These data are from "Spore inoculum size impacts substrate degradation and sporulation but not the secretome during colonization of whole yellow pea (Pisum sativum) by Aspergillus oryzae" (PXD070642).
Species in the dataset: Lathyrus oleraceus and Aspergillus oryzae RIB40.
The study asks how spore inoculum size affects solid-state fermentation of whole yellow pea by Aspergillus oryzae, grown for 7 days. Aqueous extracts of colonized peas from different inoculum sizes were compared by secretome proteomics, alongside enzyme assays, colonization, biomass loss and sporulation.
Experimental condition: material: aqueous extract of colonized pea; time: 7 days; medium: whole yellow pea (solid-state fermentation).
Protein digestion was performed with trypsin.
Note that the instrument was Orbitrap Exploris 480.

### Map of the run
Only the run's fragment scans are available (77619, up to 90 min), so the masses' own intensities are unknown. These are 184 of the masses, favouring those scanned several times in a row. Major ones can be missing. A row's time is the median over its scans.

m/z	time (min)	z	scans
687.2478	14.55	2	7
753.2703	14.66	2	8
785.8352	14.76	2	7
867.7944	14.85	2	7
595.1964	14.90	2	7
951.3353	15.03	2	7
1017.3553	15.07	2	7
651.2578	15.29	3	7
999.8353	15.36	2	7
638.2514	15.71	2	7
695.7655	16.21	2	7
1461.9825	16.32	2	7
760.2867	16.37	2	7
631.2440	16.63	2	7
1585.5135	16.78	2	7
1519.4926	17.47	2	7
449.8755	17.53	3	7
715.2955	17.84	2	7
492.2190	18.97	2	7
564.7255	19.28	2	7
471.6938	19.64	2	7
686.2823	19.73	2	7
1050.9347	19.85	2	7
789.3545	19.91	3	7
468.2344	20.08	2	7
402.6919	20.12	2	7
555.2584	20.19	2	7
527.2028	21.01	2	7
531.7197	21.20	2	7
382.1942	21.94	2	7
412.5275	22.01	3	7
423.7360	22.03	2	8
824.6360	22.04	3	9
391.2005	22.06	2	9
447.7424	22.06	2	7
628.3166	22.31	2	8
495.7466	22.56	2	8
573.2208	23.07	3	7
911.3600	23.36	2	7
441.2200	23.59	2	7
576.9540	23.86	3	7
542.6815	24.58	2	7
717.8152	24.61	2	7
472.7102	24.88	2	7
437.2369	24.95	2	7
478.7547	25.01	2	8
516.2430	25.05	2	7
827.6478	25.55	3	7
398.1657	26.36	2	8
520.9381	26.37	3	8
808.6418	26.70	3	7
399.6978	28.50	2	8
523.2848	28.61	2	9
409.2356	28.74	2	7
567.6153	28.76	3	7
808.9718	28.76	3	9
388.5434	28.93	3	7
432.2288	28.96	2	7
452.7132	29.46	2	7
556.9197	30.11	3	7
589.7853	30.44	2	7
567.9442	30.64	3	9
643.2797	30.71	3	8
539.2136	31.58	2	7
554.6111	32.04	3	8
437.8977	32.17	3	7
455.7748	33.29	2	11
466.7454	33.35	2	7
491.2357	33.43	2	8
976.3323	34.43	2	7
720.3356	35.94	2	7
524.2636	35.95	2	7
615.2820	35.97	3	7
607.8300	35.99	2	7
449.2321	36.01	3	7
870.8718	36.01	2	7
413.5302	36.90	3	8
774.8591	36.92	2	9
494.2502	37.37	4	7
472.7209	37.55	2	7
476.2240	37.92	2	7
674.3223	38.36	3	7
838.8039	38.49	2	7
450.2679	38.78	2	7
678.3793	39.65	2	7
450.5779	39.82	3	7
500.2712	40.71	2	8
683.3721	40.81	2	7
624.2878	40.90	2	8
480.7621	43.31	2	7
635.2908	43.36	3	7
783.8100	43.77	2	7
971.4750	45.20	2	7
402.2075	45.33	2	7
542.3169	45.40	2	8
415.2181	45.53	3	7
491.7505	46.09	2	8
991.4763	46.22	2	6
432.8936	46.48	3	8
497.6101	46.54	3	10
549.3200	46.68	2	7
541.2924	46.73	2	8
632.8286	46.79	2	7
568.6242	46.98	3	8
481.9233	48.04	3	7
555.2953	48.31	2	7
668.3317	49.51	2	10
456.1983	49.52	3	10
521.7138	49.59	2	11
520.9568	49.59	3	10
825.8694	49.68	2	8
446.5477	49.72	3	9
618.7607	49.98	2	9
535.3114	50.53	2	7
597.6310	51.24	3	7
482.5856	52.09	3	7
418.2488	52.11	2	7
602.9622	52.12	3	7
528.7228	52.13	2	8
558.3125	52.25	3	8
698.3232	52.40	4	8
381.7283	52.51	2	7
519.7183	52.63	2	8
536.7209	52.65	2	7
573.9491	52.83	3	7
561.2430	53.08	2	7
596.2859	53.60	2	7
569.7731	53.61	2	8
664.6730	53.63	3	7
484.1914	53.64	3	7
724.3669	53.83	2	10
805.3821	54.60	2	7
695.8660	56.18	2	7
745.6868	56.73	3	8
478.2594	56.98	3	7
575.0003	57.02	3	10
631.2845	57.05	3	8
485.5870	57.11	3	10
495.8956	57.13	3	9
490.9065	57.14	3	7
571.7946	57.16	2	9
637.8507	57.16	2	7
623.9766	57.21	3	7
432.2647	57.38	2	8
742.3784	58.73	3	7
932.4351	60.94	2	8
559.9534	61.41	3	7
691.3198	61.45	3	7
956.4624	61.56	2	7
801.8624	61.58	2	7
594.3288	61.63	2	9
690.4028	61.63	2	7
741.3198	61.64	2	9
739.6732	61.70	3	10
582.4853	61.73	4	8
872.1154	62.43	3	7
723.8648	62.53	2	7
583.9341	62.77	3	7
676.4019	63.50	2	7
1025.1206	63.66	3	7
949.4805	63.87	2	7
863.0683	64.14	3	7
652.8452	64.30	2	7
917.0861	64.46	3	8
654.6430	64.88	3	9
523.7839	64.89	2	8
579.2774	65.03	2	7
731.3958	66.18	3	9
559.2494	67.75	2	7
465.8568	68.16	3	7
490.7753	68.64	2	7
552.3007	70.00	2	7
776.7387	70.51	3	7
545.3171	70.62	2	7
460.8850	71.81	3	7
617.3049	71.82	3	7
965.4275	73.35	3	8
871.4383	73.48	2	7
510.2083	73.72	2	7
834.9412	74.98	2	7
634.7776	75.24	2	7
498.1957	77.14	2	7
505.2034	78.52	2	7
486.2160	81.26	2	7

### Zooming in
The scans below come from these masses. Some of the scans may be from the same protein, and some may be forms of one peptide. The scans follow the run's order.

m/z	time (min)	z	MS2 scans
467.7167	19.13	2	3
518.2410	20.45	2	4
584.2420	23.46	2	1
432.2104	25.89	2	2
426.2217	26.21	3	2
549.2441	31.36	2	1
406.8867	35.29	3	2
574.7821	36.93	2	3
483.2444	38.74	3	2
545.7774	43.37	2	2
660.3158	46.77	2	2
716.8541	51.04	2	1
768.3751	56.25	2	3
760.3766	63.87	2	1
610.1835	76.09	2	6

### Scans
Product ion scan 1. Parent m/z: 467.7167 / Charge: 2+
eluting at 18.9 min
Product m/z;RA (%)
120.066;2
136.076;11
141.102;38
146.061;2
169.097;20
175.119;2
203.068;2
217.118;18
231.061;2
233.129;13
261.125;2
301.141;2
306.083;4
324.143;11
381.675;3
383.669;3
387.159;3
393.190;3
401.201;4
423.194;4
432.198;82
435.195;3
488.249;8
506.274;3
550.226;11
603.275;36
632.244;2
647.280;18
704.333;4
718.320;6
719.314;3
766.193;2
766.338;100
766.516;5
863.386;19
Call: APYDRDPT (secure)
Protein: DNA, SC102 (AO090102000327, Q2UAM5)
What each peak is: 766.338 is y6, 432.198 is y7++, 141.102 is a2, 603.275 is y5, 169.097 is b2, 863.386 is y7, 647.280 is internal PYDRD, 217.118 is y2, 233.129 is internal PY-CO, 550.226 is internal YDRD, 136.076 is immonium Y, 488.249 is y4, 718.320 is b6, 423.194 is y7-H2O++, 383.669 is y6++, 261.125 is internal PY, 120.066 is y1

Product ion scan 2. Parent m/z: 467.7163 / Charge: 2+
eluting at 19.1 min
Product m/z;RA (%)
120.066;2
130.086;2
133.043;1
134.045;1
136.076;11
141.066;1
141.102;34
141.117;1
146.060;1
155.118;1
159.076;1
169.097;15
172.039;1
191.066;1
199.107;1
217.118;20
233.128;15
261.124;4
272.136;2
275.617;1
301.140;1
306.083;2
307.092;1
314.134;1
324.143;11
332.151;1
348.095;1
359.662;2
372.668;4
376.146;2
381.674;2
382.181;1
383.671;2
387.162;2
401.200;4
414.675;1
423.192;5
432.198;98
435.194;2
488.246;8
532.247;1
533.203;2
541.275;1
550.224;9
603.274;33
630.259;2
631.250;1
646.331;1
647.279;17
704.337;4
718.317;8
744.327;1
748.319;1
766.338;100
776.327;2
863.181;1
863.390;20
Same precursor as scan 1 and at about the same time. Shared peaks include that scan's y1, y2, y4, y5, y6, y6++, y7 and y7++.
Call: APYDRDPT (secure)
Protein: DNA, SC102 (AO090102000327, Q2UAM5)
What each peak is: 766.338 is y6, 432.198 is y7++, 141.102 is a2, 603.274 is y5, 863.390 is y7, 217.118 is y2, 647.279 is internal PYDRD, 169.097 is b2, 233.128 is internal PY-CO, 136.076 is immonium Y, 550.224 is internal YDRD, 718.317 is b6, 488.246 is y4, 423.192 is y7-H2O++, 261.124 is internal PY, 383.671 is y6++, 359.662 is b6++, 120.066 is y1, 387.162 is internal DRD, 272.136 is internal DR, 748.319 is y6-H2O, 314.134 is y3-H2O, 199.107 is y2-H2O, 744.327 is internal PYDRDP

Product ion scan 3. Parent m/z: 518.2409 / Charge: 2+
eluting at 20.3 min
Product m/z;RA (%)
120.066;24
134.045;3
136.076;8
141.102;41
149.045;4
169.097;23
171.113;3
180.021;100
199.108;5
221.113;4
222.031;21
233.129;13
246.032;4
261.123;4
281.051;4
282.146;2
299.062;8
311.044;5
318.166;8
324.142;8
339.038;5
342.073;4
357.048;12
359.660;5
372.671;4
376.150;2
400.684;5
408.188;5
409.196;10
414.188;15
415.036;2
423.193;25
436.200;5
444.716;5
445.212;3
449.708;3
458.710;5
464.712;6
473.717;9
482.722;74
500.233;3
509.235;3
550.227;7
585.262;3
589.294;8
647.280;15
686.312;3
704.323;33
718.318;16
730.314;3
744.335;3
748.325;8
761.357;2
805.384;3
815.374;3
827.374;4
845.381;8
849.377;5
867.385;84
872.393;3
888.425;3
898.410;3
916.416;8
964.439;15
Compared with scan 1, the neutral mass is about 101.05 Da heavier. Shared peaks include that scan's b2, b6 and y1. Moved by the same mass: scan 1's y2 to 318.166 (y3 here), y4 to 589.294 (y5 here), y5 to 704.323 (y6 here), y6 to 867.385 (y7 here), y7 to 964.439 (y8 here).
Call: APYDRDPTT (secure)
Protein: DNA, SC102 (AO090102000327, Q2UAM5)
What each peak is: 867.385 is y7, 482.722 is y8++, 141.102 is a2, 704.323 is y6, 120.066 is y1, 169.097 is b2, 718.318 is b6, 647.280 is internal PYDRD, 964.439 is y8, 233.129 is internal PY-CO, 473.717 is y8-H2O++, 136.076 is immonium Y, 318.166 is y3, 589.294 is y5, 916.416 is b8, 550.227 is internal YDRD, 849.377 is y7-H2O, 359.660 is b6++, 458.710 is b8++, 199.108 is internal PT, 408.188 is b7++, 261.123 is internal PY, 221.113 is y2, 449.708 is b8-H2O++, 509.235 is precursor-H2O++, 686.312 is y6-H2O, 898.410 is b8-H2O, 888.425 is a8, 171.113 is internal PT-CO, 744.335 is internal PYDRDP, 815.374 is b7, 376.150 is internal PYD

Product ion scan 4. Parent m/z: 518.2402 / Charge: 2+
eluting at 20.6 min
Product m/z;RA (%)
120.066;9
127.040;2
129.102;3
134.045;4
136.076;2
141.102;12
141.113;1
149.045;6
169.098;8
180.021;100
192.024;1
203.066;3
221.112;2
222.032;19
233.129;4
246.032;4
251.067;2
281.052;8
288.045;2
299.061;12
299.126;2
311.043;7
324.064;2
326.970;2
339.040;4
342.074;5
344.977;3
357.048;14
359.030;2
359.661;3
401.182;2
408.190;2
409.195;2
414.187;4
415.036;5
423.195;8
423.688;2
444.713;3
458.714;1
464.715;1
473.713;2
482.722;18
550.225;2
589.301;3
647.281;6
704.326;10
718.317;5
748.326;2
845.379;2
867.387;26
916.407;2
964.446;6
The same precursor as scan 3 and at about the same time. Recurring here: scan 3's b8++, y1, y2, y5, y6, y7, y8 and y8++.
Call: APYDRDPTT (secure)
Protein: DNA, SC102 (AO090102000327, Q2UAM5)
What each peak is: 867.387 is y7, 482.722 is y8++, 141.102 is a2, 704.326 is y6, 120.066 is y1, 169.098 is b2, 964.446 is y8, 647.281 is internal PYDRD, 718.317 is b6, 359.661 is b6++, 589.301 is y5, 136.076 is immonium Y, 221.112 is y2, 473.713 is y8-H2O++, 916.407 is b8, 550.225 is internal YDRD, 408.190 is b7++, 458.714 is b8++

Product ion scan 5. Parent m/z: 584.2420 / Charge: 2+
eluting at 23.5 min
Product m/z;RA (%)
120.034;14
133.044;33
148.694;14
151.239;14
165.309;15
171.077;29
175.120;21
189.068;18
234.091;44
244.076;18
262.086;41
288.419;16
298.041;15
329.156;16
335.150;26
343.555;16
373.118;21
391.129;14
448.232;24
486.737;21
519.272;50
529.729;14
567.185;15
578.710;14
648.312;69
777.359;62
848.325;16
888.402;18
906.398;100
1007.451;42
Call: M[+15.9949]NEEENVMR (secure)
Protein: Uncharacterized protein (KIW84_056946, A0A9D4X4K6, Pisum sativum)
What each peak is: 906.398 is y7, 648.312 is y5, 777.359 is y6, 519.272 is y4, 234.091 is a2, 262.086 is b2, 373.118 is b3-H2O, 175.120 is y1, 244.076 is b2-H2O, 888.402 is y7-H2O, 391.129 is b3

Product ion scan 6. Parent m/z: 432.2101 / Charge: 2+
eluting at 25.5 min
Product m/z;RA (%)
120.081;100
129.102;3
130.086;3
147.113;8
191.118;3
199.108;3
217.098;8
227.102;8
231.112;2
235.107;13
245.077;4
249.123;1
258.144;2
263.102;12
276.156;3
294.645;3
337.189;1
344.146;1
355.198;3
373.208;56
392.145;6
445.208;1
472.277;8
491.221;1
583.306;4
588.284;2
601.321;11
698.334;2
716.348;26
Call: FDEVPEK (secure)
Protein: DNA, SC102 (AO090102000327, Q2UAM5)
What each peak is: 120.081 is immonium F, 373.208 is y3, 716.348 is y6, 235.107 is a2, 263.102 is b2, 601.321 is y5, 147.113 is y1, 472.277 is y4, 227.102 is internal PE, 392.145 is b3, 245.077 is internal DE, 583.306 is y5-H2O, 130.086 is y1-NH3, 129.102 is y1-H2O, 276.156 is y2, 355.198 is y3-H2O, 199.108 is internal PE-CO, 258.144 is y2-H2O, 698.334 is y6-H2O, 344.146 is internal DEV

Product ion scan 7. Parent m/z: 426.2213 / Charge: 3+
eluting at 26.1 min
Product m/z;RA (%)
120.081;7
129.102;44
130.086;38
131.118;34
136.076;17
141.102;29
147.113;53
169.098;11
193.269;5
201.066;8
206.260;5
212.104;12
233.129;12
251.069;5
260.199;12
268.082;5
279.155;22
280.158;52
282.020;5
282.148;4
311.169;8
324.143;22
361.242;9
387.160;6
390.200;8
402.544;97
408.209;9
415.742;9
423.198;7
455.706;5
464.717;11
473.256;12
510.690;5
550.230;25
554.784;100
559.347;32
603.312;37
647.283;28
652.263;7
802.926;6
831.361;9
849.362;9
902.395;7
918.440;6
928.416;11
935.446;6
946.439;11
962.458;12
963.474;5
Against scan 3, this peptide measures about 241.17 Da heavier. Shared peaks include that scan's b2. Moved by the same mass, divided by the ion's charge: scan 3's y1 to 361.242 (y3 here), y3 to 559.347 (y5 here), y8++ to 603.312 (y10++ here).
Call: APYDRDPTTLK (secure)
Protein: DNA, SC102 (AO090102000327, Q2UAM5)
What each peak is: 554.784 is y9++, 402.544 is y10+++, 147.113 is y1, 129.102 is y1-H2O, 130.086 is y1-NH3, 603.312 is y10++, 559.347 is y5, 141.102 is a2, 647.283 is internal PYDRD, 550.230 is internal YDRD, 136.076 is immonium Y, 473.256 is y8++, 260.199 is y2, 169.098 is b2, 361.242 is y3, 415.742 is y7++

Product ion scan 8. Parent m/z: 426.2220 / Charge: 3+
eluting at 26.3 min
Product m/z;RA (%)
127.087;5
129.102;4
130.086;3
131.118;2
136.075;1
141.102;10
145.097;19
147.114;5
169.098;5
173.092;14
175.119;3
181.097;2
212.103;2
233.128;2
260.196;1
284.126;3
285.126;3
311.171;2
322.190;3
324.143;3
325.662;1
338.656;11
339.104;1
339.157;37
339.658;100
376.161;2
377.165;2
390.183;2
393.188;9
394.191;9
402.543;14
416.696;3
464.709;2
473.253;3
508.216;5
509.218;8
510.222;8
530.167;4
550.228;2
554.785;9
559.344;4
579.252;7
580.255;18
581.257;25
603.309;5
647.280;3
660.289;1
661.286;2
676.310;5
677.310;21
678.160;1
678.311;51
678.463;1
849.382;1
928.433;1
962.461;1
The same precursor as scan 7 and at about the same time. Shared peaks include that scan's b2, y1, y2, y5, y8++, y9++, y10++ and y10+++.
Call: APYDRDPTTLK (probable)
Protein: DNA, SC102 (AO090102000327, Q2UAM5)
What each peak is: 402.543 is y10+++, 141.102 is a2, 554.785 is y9++, 147.114 is y1, 603.309 is y10++, 169.098 is b2, 129.102 is y1-H2O, 559.344 is y5, 130.086 is y1-NH3, 473.253 is y8++, 136.075 is immonium Y, 260.196 is y2

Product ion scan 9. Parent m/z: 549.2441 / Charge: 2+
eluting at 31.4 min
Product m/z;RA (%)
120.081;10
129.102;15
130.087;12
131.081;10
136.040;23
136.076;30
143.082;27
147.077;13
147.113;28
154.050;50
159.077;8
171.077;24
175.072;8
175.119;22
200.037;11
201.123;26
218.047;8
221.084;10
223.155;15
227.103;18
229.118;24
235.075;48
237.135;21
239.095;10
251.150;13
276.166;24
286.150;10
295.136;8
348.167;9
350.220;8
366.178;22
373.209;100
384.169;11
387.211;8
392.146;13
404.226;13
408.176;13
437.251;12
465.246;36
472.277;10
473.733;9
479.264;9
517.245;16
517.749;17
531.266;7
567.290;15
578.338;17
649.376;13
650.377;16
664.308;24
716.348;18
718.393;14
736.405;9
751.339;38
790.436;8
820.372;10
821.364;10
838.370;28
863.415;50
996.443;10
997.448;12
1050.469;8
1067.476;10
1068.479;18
Against scan 6, the neutral mass is about 234.07 Da heavier. Recurring here: that scan's y1, y3, y4 and y6.
Call: SM[+15.9949]FDEVPEK (secure)
Protein: DNA, SC102 (AO090102000327, Q2UAM5)
What each peak is: 373.209 is y3, 863.415 is y7, 235.075 is b2, 147.113 is y1, 171.077 is b2-CH4SO, 716.348 is y6, 517.749 is precursor-CH4SO++ M+1, 517.245 is precursor-CH4SO++, 129.102 is y1-H2O, 392.146 is internal FDE, 130.087 is y1-NH3, 120.081 is immonium F, 472.277 is y4

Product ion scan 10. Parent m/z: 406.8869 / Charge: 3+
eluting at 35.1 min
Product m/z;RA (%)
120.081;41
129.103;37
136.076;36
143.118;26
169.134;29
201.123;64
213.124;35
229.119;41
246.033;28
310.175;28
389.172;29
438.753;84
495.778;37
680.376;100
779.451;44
Call: VENPVETFRK (probable)
Protein: DNA, SC102 (AO090102000327, Q2UAM5)
What each peak is: 680.376 is y5, 438.753 is y7++, 201.123 is a2, 779.451 is y6, 229.119 is b2, 120.081 is immonium F, 495.778 is y8++, 129.103 is y1-H2O

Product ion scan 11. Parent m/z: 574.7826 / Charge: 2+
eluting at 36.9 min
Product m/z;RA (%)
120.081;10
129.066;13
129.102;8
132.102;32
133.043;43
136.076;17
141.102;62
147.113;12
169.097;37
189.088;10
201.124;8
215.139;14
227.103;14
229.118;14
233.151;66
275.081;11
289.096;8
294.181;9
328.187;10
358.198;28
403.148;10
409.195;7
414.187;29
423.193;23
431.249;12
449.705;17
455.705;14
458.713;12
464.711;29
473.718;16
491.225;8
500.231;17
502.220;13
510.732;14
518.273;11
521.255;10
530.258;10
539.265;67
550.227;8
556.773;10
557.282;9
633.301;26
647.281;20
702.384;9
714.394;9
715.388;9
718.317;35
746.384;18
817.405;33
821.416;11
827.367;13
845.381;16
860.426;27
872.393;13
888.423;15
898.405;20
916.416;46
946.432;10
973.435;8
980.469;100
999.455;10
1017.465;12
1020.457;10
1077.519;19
Compared with scan 3, this peptide measures about 113.08 Da heavier. The peaks in common include scan 3's b2, b6, b8 and b8++. Moved by the same mass: that scan's y1 to 233.151 (y2 here), y3 to 431.249 (y4 here), y5 to 702.384 (y6 here), y6 to 817.405 (y7 here), y7 to 980.469 (y8 here).
Call: APYDRDPTTL (secure)
Protein: DNA, SC102 (AO090102000327, Q2UAM5)
What each peak is: 980.469 is y8, 539.265 is y9++, 233.151 is y2, 141.102 is a2, 916.416 is b8, 169.097 is b2, 718.317 is b6, 817.405 is y7, 132.102 is y1, 647.281 is internal PYDRD, 898.405 is b8-H2O, 1077.519 is y9, 136.076 is immonium Y, 449.705 is b8-H2O++, 500.231 is b9-H2O++, 888.423 is a8, 215.139 is y2-H2O, 458.713 is b8++, 1017.465 is b9, 431.249 is y4, 999.455 is b9-H2O, 530.258 is y9-H2O++, 702.384 is y6, 550.227 is internal YDRD

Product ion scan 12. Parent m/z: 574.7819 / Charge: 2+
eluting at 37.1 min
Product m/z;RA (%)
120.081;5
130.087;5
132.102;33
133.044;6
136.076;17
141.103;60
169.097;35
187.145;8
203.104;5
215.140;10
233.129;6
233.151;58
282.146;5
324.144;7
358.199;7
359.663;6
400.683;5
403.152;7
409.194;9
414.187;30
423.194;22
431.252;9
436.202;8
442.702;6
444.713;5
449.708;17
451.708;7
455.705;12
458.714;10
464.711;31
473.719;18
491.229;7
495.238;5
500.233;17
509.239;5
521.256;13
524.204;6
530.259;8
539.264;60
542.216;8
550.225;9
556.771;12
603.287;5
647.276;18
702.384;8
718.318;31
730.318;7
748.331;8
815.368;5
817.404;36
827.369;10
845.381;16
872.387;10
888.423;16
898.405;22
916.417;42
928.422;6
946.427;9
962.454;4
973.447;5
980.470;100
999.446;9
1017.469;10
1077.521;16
Same precursor as scan 11 and at about the same time. The peaks in common include that scan's y1, y2, y4, y6, y7, y8, y9 and y9++.
Call: APYDRDPTTL (secure)
Protein: DNA, SC102 (AO090102000327, Q2UAM5)
What each peak is: 980.470 is y8, 539.264 is y9++, 141.103 is a2, 233.151 is y2, 916.417 is b8, 817.404 is y7, 169.097 is b2, 132.102 is y1, 718.318 is b6, 898.405 is b8-H2O, 647.276 is internal PYDRD, 136.076 is immonium Y, 449.708 is b8-H2O++, 500.233 is b9-H2O++, 1077.521 is y9, 888.423 is a8, 215.140 is y2-H2O, 1017.469 is b9, 458.714 is b8++, 999.446 is b9-H2O, 431.252 is y4, 550.225 is internal YDRD, 530.259 is y9-H2O++, 702.384 is y6, 359.663 is b6++, 603.287 is b5, 815.368 is b7, 203.104 is internal TT, 509.239 is b9++, 962.454 is y8-H2O

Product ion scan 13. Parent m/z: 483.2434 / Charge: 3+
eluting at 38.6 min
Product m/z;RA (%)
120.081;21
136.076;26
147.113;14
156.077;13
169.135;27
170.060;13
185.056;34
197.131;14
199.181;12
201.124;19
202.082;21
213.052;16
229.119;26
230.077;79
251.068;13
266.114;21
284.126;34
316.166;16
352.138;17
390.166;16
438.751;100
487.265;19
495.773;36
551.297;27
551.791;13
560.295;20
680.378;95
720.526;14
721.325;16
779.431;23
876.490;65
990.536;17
Compared with scan 10, the neutral mass is about 229.07 Da heavier. Shared peaks include that scan's y5, y7++ and y8++.
Call: DNVENPVETFRK (secure)
Protein: DNA, SC102 (AO090102000327, Q2UAM5)
What each peak is: 438.751 is y7++, 680.378 is y5, 230.077 is b2, 876.490 is y7, 495.773 is y8++, 169.135 is internal PV-CO, 551.297 is y9-H2O++, 229.119 is internal VE, 779.431 is y6, 202.082 is a2, 120.081 is immonium F, 560.295 is y9++, 487.265 is y8-NH3++, 201.124 is internal VE-CO, 990.536 is y8, 213.052 is b2-NH3, 147.113 is y1, 197.131 is internal PV

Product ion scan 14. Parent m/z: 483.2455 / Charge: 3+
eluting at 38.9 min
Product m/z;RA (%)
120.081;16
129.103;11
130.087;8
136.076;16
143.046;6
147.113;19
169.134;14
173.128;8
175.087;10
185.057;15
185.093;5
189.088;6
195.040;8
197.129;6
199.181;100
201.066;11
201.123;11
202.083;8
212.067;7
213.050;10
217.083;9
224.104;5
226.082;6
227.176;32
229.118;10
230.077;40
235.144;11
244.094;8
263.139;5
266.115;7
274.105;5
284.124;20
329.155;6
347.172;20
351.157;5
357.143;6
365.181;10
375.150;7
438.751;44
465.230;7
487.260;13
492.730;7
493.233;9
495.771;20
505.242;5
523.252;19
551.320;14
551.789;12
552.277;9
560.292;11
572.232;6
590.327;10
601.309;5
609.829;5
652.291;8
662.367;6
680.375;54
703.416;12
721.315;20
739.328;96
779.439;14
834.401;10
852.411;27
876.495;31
Same precursor as scan 13 and at about the same time. Recurring here: that scan's b2, y1, y5, y6, y7, y7++, y8++ and y9++.
Call: DNVENPVETFRK (secure)
Protein: DNA, SC102 (AO090102000327, Q2UAM5)
What each peak is: 680.375 is y5, 438.751 is y7++, 230.077 is b2, 876.495 is y7, 495.771 is y8++, 147.113 is y1, 120.081 is immonium F, 779.439 is y6, 487.260 is y8-NH3++, 129.103 is y1-H2O, 560.292 is y9++, 213.050 is b2-NH3, 202.083 is a2, 130.087 is y1-NH3, 212.067 is b2-H2O, 662.367 is y5-H2O, 572.232 is b5, 601.309 is y10-NH3++, 609.829 is y10++

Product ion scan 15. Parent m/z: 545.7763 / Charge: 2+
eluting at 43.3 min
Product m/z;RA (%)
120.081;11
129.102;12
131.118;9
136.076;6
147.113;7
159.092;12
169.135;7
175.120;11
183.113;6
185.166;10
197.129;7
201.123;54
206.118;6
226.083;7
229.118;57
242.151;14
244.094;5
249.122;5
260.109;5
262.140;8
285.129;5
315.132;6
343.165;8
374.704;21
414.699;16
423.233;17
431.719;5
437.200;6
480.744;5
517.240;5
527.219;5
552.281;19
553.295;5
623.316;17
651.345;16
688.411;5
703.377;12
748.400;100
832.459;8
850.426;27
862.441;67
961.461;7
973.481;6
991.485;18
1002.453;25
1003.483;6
Against scan 10, this peptide measures about 128.10 Da lighter. The peaks in common include that scan's b2. Moved by the same mass, divided by the ion's charge: scan 10's y5 to 552.281 (y4 here), y6 to 651.345 (y5 here), y7++ to 374.704 (y6++ here), y8++ to 431.719 (y7++ here).
Call: VENPVETFR (secure)
Protein: DNA, SC102 (AO090102000327, Q2UAM5)
What each peak is: 748.400 is y6, 862.441 is y7, 229.118 is b2, 201.123 is a2, 374.704 is y6++, 552.281 is y4, 991.485 is y8, 423.233 is y3, 651.345 is y5, 120.081 is immonium F, 175.120 is y1, 343.165 is b3, 169.135 is internal PV-CO, 226.083 is internal EN-H2O, 197.129 is internal PV, 973.481 is y8-H2O, 244.094 is internal EN, 249.122 is internal TF, 431.719 is y7++

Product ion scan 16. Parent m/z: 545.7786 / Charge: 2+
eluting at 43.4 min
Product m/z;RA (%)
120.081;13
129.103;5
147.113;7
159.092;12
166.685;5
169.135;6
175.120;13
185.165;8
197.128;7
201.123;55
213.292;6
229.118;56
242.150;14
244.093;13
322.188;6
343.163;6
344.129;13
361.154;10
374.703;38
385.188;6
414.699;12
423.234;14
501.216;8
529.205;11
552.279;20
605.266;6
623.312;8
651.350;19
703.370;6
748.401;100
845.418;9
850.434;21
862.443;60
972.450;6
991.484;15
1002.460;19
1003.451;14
The same precursor as scan 15 and at about the same time. The peaks in common include scan 15's y1, y3, y4, y5, y6, y6++, y7 and y8.
Call: VENPVETFR (secure)
Protein: DNA, SC102 (AO090102000327, Q2UAM5)
What each peak is: 748.401 is y6, 862.443 is y7, 229.118 is b2, 201.123 is a2, 374.703 is y6++, 552.279 is y4, 651.350 is y5, 991.484 is y8, 423.234 is y3, 120.081 is immonium F, 244.093 is internal EN, 175.120 is y1, 845.418 is y7-NH3, 197.128 is internal PV, 169.135 is internal PV-CO, 343.163 is b3, 322.188 is y2

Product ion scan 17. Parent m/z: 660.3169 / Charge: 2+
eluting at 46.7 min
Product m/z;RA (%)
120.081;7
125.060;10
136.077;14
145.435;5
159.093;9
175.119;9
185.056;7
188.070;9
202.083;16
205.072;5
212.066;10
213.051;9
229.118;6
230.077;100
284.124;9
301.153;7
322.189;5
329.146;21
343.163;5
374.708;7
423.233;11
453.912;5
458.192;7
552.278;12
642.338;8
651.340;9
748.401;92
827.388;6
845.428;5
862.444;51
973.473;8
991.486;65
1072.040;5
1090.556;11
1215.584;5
Relative to scan 13, the neutral mass is about 128.09 Da lighter. Recurring here: that scan's b2. Shifted by that mass, divided by the ion's charge: scan 13's y5 to 552.278 (y4 here), y6 to 651.340 (y5 here), y7 to 748.401 (y6 here), y7++ to 374.708 (y6++ here), y8 to 862.444 (y7 here).
Call: DNVENPVETFR (secure)
Protein: DNA, SC102 (AO090102000327, Q2UAM5)
What each peak is: 230.077 is b2, 748.401 is y6, 991.486 is y8, 862.444 is y7, 329.146 is b3, 202.083 is a2, 552.278 is y4, 423.233 is y3, 1090.556 is y9, 212.066 is b2-H2O, 175.119 is y1, 213.051 is b2-NH3, 651.340 is y5, 973.473 is y8-H2O, 458.192 is b4, 120.081 is immonium F, 374.708 is y6++, 301.153 is a3, 229.118 is internal VE, 343.163 is internal NVE, 322.189 is y2

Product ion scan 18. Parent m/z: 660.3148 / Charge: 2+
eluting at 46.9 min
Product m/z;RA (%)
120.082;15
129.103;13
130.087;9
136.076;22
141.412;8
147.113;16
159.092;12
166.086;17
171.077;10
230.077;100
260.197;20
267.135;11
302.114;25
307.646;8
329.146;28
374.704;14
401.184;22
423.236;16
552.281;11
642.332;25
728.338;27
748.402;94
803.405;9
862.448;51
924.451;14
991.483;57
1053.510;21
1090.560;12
The same precursor as scan 17 and at about the same time. Shared peaks include scan 17's b3, y3, y4, y6, y6++, y7, y8 and y9.
Call: DNVENPVETFR (secure)
Protein: DNA, SC102 (AO090102000327, Q2UAM5)
What each peak is: 230.077 is b2, 748.402 is y6, 991.483 is y8, 862.448 is y7, 329.146 is b3, 423.236 is y3, 120.082 is immonium F, 374.704 is y6++, 1090.560 is y9, 552.281 is y4

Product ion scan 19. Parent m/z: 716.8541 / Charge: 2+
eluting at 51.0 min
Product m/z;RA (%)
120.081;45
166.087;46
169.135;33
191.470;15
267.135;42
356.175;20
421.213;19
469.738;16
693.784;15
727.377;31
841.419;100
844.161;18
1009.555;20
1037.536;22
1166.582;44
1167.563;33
Call: LRDNVENPVETF (secure)
Protein: DNA, SC102 (AO090102000327, Q2UAM5)
What each peak is: 841.419 is b7, 166.087 is y1, 120.081 is immonium F, 1166.582 is b10, 267.135 is y2, 727.377 is b6, 1037.536 is b9, 421.213 is b7++, 469.738 is b8++

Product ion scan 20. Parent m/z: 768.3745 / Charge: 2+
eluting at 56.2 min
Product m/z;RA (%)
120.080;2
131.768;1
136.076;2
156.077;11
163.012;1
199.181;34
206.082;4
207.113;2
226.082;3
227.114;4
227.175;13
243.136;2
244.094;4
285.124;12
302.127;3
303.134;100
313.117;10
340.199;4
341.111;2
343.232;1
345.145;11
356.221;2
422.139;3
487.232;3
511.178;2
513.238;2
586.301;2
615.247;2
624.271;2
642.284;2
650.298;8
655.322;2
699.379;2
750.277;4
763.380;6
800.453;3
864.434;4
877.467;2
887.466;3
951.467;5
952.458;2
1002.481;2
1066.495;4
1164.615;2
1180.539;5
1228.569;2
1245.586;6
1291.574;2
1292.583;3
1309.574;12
Call: LIENDSTLYM[+15.9949]LAH (secure)
Protein: DNA, SC102 (AO090102000327, Q2UAM5)
What each peak is: 199.181 is a2, 227.175 is b2, 1309.574 is y11, 156.077 is y1, 650.298 is y5, 1245.586 is y11-CH4SO, 763.380 is y6, 1180.539 is y10, 951.467 is y8, 340.199 is y3, 1066.495 is y9, 227.114 is y2, 864.434 is y7, 487.232 is y4, 887.466 is y8-CH4SO, 356.221 is b3, 586.301 is y5-CH4SO, 136.076 is immonium Y, 1291.574 is y11-H2O

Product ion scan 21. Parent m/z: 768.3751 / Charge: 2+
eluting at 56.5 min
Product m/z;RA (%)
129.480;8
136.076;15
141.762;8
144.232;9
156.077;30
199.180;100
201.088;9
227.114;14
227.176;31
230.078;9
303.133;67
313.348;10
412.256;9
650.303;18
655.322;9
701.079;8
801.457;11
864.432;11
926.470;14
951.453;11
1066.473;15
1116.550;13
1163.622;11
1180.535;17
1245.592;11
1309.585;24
Same precursor as scan 20 and at about the same time. The peaks in common include scan 20's y1, y2, y5, y7, y8, y9, y10 and y11.
Call: LIENDSTLYM[+15.9949]LAH (secure)
Protein: DNA, SC102 (AO090102000327, Q2UAM5)
What each peak is: 199.180 is a2, 227.176 is b2, 156.077 is y1, 1309.585 is y11, 650.303 is y5, 1180.535 is y10, 1066.473 is y9, 136.076 is immonium Y, 227.114 is y2, 864.432 is y7, 951.453 is y8, 230.078 is internal ND

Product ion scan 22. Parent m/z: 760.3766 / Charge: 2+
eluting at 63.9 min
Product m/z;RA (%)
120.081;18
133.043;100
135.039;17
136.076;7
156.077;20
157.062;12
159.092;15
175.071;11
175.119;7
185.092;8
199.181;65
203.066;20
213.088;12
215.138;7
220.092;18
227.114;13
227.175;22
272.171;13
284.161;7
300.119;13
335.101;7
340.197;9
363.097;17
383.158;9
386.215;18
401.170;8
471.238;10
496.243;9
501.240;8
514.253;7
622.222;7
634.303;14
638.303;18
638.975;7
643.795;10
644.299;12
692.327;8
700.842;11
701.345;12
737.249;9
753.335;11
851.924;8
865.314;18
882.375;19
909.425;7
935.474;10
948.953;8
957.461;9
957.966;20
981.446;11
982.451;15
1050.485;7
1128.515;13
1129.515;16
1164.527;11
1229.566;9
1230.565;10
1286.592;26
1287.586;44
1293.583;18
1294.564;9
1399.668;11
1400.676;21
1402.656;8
Relative to scan 20, this peptide measures about 16.00 Da lighter. The peaks in common include scan 20's b2, y1, y2 and y3. Shifted by that mass: that scan's y4 to 471.238, y5 to 634.303, y8 to 935.474, y9 to 1050.485, y10 to 1164.527.
Call: LIENDSTLYMLAH (secure)
Protein: DNA, SC102 (AO090102000327, Q2UAM5)
What each peak is: 199.181 is a2, 227.175 is b2, 156.077 is y1, 1293.583 is y11, 634.303 is y5, 227.114 is y2, 1164.527 is y10, 935.474 is y8, 471.238 is y4, 340.197 is y3, 136.076 is immonium Y, 1050.485 is y9

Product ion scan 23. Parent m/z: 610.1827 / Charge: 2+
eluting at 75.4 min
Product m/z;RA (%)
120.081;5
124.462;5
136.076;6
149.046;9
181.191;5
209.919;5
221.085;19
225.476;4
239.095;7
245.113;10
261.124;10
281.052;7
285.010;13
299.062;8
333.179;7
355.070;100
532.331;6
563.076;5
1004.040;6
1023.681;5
Call: not identified

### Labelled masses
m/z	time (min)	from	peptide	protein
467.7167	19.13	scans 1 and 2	APYDRDPT	DNA, SC102 (Q2UAM5)
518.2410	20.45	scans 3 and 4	APYDRDPTT	DNA, SC102 (Q2UAM5)
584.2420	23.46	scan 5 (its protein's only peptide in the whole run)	M[+15.9949]NEEENVMR	Uncharacterized protein (A0A9D4X4K6) (rests on one peptide)
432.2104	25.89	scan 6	FDEVPEK	DNA, SC102 (Q2UAM5)
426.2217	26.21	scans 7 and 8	APYDRDPTTLK	DNA, SC102 (Q2UAM5)
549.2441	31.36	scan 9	SM[+15.9949]FDEVPEK	DNA, SC102 (Q2UAM5)
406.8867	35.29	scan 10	VENPVETFRK	DNA, SC102 (Q2UAM5)
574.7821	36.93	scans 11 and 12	APYDRDPTTL	DNA, SC102 (Q2UAM5)
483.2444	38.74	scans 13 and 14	DNVENPVETFRK	DNA, SC102 (Q2UAM5)
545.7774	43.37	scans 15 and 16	VENPVETFR	DNA, SC102 (Q2UAM5)
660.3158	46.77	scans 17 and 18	DNVENPVETFR	DNA, SC102 (Q2UAM5)
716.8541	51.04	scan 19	LRDNVENPVETF	DNA, SC102 (Q2UAM5)
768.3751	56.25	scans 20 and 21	LIENDSTLYM[+15.9949]LAH	DNA, SC102 (Q2UAM5)
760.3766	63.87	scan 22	LIENDSTLYMLAH	DNA, SC102 (Q2UAM5)
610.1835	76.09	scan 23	no label	-

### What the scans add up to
- Scans 1, 2, 3, 4, 6, 7, 8, 9, 10, 11, 12, 13, 14, 15, 16, 17, 18, 19, 20, 21 and 22: 12 peptides of DNA, SC102 (AO090102000327, Q2UAM5). These scans cover residues 57-103 of its 483 residues.